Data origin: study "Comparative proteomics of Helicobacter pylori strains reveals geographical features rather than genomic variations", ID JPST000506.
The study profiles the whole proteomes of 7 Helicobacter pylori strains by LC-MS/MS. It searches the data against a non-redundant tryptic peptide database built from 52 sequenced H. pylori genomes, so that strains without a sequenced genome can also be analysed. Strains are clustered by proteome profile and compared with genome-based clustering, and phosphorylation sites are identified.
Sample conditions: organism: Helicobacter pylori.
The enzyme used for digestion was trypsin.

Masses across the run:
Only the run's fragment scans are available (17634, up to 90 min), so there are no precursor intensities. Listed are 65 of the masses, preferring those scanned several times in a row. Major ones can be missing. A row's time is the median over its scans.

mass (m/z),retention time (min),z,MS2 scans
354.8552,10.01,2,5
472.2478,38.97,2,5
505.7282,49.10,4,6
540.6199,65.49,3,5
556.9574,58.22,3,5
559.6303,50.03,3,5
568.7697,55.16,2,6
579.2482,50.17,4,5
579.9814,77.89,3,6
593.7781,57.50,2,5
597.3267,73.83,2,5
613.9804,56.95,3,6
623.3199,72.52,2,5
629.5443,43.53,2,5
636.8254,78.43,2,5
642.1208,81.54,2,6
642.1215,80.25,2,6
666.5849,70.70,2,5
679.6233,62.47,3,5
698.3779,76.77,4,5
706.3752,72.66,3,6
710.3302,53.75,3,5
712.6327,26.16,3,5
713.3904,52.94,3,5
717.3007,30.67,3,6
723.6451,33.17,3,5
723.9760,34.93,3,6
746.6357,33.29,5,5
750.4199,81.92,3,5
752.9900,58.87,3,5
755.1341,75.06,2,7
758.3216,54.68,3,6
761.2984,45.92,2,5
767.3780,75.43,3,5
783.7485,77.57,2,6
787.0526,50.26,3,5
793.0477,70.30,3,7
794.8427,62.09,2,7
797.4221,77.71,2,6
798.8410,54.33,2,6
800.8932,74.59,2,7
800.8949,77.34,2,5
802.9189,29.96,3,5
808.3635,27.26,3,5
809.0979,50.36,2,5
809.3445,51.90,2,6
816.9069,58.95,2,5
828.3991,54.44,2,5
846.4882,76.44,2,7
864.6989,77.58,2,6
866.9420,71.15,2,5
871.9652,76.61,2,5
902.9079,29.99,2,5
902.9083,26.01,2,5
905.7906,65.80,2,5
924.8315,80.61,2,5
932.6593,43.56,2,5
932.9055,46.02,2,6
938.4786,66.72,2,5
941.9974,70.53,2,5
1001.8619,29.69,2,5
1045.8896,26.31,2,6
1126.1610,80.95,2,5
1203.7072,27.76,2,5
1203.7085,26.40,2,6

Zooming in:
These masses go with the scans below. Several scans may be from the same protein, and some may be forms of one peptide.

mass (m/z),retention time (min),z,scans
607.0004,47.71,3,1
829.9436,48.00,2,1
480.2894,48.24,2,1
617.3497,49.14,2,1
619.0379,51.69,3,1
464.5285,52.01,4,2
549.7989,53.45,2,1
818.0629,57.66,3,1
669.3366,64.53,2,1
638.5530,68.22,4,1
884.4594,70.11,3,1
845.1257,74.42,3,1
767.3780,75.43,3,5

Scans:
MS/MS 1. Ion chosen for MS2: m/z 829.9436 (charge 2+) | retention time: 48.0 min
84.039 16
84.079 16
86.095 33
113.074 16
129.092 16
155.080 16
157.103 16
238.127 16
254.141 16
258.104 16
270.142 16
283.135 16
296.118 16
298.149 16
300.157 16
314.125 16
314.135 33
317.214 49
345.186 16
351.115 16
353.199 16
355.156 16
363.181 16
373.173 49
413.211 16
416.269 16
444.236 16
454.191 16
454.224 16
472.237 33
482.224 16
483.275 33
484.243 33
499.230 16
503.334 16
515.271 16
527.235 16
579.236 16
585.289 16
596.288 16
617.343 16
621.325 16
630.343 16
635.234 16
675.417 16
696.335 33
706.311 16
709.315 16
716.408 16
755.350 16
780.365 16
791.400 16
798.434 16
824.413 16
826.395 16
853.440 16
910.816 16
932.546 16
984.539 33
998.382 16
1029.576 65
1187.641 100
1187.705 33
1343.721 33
Rank 1: VGESVGSAKGIDDVIGR 60%
Peak identities: y12 1187.64, b4 373.17, b5 472.24, b4-18 355.16, b5-18 454.22, L/I immonium 86.10

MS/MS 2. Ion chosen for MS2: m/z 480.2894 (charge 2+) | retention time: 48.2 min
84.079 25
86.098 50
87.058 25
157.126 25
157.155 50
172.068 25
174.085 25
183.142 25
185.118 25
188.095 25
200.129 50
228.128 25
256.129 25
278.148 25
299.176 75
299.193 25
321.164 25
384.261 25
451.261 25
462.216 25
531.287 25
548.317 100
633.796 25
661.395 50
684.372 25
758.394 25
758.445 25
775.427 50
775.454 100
Rank 1: ALNLPLYR 98%
Peak identities: y3 451.26, y4 548.32, y5 661.40, y6 775.45, b3 299.18, y4-17 531.29, L/I immonium 86.10

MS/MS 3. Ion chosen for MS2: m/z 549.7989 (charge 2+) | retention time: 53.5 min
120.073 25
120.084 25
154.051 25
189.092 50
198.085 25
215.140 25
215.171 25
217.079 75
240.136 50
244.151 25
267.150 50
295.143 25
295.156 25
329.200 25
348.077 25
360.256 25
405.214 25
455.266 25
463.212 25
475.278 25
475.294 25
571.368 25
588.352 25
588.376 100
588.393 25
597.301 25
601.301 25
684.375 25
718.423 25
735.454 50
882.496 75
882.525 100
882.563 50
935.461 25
Rank 1: SEFFLSQLK 99%
Peak identities: y4 475.29, y5 588.38, y6 735.45, y7 882.50, b2 217.08, y6-17 718.42, b8-17 935.46, F immonium 120.08

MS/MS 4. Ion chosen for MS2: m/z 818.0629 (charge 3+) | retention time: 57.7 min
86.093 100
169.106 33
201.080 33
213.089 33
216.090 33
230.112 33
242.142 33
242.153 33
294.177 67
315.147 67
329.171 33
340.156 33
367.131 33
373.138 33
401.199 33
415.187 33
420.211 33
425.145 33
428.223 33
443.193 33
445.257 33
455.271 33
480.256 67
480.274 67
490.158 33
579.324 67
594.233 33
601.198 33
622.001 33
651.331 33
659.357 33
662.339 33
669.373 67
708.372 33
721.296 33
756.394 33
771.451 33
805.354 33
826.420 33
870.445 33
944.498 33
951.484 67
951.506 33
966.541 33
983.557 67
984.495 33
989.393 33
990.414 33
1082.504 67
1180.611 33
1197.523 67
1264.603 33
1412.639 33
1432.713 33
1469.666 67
Rank 1: IQGEQISNIGSQDMNEEVWFK 99%
Peak identities: y2 294.18, y3 480.26, y4 579.32, y5 708.37, y8 1082.50, y9 1197.52, y11 1412.64, y12 1469.67, b2 242.15, b4 428.22, b6 669.37, b7 756.39, b8 870.45, internal NEE 373.14, internal QGEQ 443.19

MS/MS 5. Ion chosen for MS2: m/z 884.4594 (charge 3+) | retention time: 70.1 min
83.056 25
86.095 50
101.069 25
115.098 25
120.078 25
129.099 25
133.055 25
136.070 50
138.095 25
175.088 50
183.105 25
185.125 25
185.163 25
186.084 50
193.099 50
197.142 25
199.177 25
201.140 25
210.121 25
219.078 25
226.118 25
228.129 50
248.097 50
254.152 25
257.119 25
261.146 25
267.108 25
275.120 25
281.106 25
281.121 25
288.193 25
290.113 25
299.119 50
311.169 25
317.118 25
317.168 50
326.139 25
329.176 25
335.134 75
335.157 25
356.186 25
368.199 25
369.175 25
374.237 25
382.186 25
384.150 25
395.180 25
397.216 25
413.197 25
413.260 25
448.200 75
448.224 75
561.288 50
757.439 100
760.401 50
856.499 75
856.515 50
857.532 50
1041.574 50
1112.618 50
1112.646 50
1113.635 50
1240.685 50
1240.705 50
Rank 1: LAVGC[Carbamidomethyl]C[Carbamidomethyl]IVLFSC[Carbamidomethyl]VMNANNIQIVR 55%
Peak identities: y7 856.50, y9 1041.57, b2 185.13, L/I immonium 86.10, F immonium 120.08

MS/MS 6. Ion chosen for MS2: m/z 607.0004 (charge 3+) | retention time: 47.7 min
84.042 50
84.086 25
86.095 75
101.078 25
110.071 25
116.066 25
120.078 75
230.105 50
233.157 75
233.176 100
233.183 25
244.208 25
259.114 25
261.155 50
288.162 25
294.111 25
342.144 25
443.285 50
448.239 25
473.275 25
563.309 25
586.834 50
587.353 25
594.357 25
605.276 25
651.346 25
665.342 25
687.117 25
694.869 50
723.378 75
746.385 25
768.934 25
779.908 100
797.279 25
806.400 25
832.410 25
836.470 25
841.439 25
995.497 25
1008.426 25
Rank 1: FLLGSEPLRNETISSR 50%; FLLGSEPLRNETLSSR 50%
Peak identities (top candidate): y5 563.31, y7 806.40, y10(2+) 586.83, y11(2+) 651.35, y12(2+) 694.87, y13(2+) 723.38, y14(2+) 779.91, y15(2+) 836.47, b2 261.16, L/I immonium 86.10, F immonium 120.08

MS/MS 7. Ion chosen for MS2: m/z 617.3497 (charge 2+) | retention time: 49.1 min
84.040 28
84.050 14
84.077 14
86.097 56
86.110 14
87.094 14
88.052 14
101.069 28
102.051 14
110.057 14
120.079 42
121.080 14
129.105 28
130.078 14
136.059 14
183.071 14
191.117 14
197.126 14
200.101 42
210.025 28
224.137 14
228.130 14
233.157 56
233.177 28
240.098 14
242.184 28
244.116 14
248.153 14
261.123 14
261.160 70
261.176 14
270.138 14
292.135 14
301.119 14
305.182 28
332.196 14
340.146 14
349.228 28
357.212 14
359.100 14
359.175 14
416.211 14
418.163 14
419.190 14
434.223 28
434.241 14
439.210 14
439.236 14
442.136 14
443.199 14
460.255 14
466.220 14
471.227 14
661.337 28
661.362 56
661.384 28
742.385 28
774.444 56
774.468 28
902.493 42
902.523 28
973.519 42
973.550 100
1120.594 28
Rank 1: LFAQILNEGTK 99%
Peak identities: y3 305.18, y4 434.22, y7 774.44, y8 902.49, y9 973.52, y10 1120.59, b2 261.16, b3 332.20, b4 460.26, y4-18 416.21, L/I immonium 86.10, Q immonium 101.07, F immonium 120.08

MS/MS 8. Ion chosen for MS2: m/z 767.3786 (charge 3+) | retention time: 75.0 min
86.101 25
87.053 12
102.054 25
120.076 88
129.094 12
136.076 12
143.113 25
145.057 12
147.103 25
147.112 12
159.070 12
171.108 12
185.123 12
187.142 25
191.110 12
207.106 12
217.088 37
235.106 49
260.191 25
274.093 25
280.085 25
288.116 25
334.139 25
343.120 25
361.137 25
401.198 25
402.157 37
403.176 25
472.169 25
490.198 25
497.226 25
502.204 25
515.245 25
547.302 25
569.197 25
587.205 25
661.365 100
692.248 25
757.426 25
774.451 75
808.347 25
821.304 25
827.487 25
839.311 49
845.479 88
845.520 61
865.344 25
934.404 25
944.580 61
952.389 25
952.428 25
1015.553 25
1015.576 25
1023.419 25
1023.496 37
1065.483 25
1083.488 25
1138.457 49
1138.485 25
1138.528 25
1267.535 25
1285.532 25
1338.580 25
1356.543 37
Rank 1: SGESEDSFIADFAVALNTGEIK 99%
Peak identities: y1 147.11, y5 547.30, y8 845.48, y10 1015.58, b4 361.14, b7 692.25, b8 839.31, b9 952.39, b10 1023.42, b11 1138.46, b12 1285.53, b13 1356.54, b4-18 343.12, b5-18 472.17, b6-18 587.21, b8-18 821.30, b12-18 1267.54, internal ADF 334.14, E immonium 102.05

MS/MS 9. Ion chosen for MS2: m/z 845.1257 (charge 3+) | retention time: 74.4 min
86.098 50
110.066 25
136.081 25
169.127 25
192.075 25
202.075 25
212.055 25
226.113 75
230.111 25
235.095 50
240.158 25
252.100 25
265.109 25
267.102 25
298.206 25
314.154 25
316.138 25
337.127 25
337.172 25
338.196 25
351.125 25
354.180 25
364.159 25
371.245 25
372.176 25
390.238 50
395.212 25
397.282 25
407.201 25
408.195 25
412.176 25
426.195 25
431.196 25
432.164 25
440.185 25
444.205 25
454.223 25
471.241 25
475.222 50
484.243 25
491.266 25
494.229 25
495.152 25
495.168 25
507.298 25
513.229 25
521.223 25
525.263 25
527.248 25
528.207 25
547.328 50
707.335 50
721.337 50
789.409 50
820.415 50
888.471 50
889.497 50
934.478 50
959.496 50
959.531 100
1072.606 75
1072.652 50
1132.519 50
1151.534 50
Rank 1: LSDYEIVNSEVVIIAVENGVATAK 90%
Peak identities: y4 390.24, y8 789.41, y8(2+) 395.21, y9 888.47, y10 959.53, y11 1072.61, b6 721.34, b7 820.42, b10-18 1132.52, internal VIIA 397.28, L/I immonium 86.10

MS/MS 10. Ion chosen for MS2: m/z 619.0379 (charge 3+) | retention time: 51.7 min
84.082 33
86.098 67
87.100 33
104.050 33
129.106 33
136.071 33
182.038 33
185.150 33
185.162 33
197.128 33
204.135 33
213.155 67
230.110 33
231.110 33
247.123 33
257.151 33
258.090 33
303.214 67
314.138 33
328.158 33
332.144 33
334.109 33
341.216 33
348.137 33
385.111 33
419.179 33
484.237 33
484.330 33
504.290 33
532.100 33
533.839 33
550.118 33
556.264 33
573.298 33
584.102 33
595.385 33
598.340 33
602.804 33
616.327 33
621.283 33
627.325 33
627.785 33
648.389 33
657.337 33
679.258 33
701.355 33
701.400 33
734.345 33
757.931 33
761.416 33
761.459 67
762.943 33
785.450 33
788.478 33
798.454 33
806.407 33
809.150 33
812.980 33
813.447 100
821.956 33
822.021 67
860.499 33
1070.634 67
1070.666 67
Rank 1: IVQLGHHPLVTLSEAIK 65%; IVQLGHHPLVTLSEALK 35%
Peak identities (top candidate): y8 860.50, y10 1070.63, y13(2+) 701.40, y14(2+) 757.93, y15(2+) 821.96, b2 213.16, b3 341.22, b6 648.39, b7 785.45, b11(2+) 598.34, b14(2+) 762.94, b15(2+) 798.45, y15-17(2+) 813.45, a2 185.16, internal GHH 332.14, L/I immonium 86.10

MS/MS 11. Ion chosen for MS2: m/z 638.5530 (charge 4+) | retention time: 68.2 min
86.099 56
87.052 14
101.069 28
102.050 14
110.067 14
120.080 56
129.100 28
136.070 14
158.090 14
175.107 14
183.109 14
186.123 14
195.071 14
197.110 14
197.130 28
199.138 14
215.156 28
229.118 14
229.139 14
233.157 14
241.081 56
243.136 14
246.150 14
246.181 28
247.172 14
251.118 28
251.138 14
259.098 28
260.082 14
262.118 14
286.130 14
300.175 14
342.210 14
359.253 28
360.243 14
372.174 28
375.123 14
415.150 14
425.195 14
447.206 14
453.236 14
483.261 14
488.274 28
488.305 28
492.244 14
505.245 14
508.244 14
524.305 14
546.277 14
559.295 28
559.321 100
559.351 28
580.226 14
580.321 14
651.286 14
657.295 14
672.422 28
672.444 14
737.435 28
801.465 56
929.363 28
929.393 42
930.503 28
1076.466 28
Rank 1: MFDSRYEFSSEELEEIAEIAR 90%
Peak identities: y5 559.32, y6 672.42, y7 801.47, y8 930.50, b7 929.39, b8 1076.47, y1-17 158.09, y3-17 342.21, a2 251.12, L/I immonium 86.10, F immonium 120.08

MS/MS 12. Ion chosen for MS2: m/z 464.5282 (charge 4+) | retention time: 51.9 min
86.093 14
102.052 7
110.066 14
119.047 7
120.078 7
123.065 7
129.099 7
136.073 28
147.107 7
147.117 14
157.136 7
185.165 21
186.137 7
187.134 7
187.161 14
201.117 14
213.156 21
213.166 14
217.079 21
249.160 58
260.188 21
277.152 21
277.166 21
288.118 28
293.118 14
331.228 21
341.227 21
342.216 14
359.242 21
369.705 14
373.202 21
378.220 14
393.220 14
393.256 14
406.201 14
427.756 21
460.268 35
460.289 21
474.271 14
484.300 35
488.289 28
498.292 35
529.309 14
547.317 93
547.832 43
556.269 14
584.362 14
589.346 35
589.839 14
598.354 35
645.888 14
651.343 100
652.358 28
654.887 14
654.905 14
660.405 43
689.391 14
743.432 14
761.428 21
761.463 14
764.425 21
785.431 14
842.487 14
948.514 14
Rank 1: IVQLGHHPLVTLSEAIK 65%; IVQLGHHPLVTLSEALK 35%
Peak identities (top candidate): y3 331.23, y4 460.27, y5 547.32, y6 660.41, y7 761.43, b2 213.16, b7 785.43, b7(2+) 393.22, b9(2+) 498.29, b10(2+) 547.83, b11(2+) 598.35, b12(2+) 654.89, y7-18 743.43, y8-18 842.49, b11-18(2+) 589.35, b11-17(2+) 589.84, b12-18(2+) 645.89, b13-18(2+) 689.39, a2 185.17, internal SEA 288.12, L/I immonium 86.09, E immonium 102.05

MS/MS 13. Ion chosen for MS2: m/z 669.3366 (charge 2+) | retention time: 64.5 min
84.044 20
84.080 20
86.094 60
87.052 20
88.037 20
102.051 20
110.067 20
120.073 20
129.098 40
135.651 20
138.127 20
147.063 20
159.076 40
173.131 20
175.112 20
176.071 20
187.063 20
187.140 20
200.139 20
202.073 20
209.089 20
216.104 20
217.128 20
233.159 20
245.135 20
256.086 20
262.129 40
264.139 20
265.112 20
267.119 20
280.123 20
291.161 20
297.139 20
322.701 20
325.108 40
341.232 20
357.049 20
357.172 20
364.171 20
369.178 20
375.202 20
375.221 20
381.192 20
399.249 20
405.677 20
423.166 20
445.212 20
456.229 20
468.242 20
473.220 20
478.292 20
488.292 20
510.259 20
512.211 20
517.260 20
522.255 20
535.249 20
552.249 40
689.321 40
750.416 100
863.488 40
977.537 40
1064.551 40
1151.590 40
Rank 1: DASSNLFDLIDK 99%
Peak identities: y3 375.22, y6 750.42, y7 863.49, y8 977.54, y9 1064.55, y10 1151.59, a2 159.08, internal NLF 375.20, K-17 immonium 84.08, L/I immonium 86.09

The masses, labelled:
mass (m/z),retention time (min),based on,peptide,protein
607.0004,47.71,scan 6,FLLGSEPLRNETISSR (I or L uncertain),ymxG
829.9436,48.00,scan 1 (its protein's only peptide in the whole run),VGESVGSAKGIDDVIGR (uncertain),"ureC, if the peptide is right (rests on one peptide)"
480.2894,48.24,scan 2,ALNLPLYR,eno
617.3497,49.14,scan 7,LFAQILNEGTK,a variant or close relative of ymxG
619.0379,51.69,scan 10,IVQLGHHPLVTLSEAIK (I or L uncertain),dps
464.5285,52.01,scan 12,IVQLGHHPLVTLSEAIK (I or L uncertain),dps
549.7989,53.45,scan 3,SEFFLSQLK,Probable L-asparaginase (A0A7K1P0Q2)
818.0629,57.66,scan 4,IQGEQISNIGSQDMNEEVWFK,Probable L-asparaginase (A0A7K1P0Q2)
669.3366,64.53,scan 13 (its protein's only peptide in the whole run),DASSNLFDLIDK,Periplasmic protein (A0ABD7CCL4) (rests on one peptide)
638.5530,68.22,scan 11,MFDSRYEFSSEELEEIAEIAR,a variant or close relative of rdxA
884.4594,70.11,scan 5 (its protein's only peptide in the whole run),LAVGC[Carbamidomethyl]C[Carbamidomethyl]IVLFSC[Carbamidomethyl]VMNANNIQIVR (uncertain),"Periplasmic protein (A0AB73QIR3), if the peptide is right (rests on one peptide)"
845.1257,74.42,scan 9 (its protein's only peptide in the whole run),LSDYEIVNSEVVIIAVENGVATAK,pgbA (rests on one peptide)
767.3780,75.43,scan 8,SGESEDSFIADFAVALNTGEIK,eno

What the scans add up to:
- Scans 2 and 8: 2 peptides of Enolase (eno, P48285). These scans cover residues 125-132 and 368-389 of its 426 residues.
- Scans 3 and 4: 2 peptides of Probable L-asparaginase (F7218_05365, A0A7K1P0Q2). These scans cover residues 70-90 and 225-233 of its 350 residues.
- Scans 6 and 7: 2 peptides of Non-peptidase homolog YmxG (ymxG, O25371) or of its close relatives.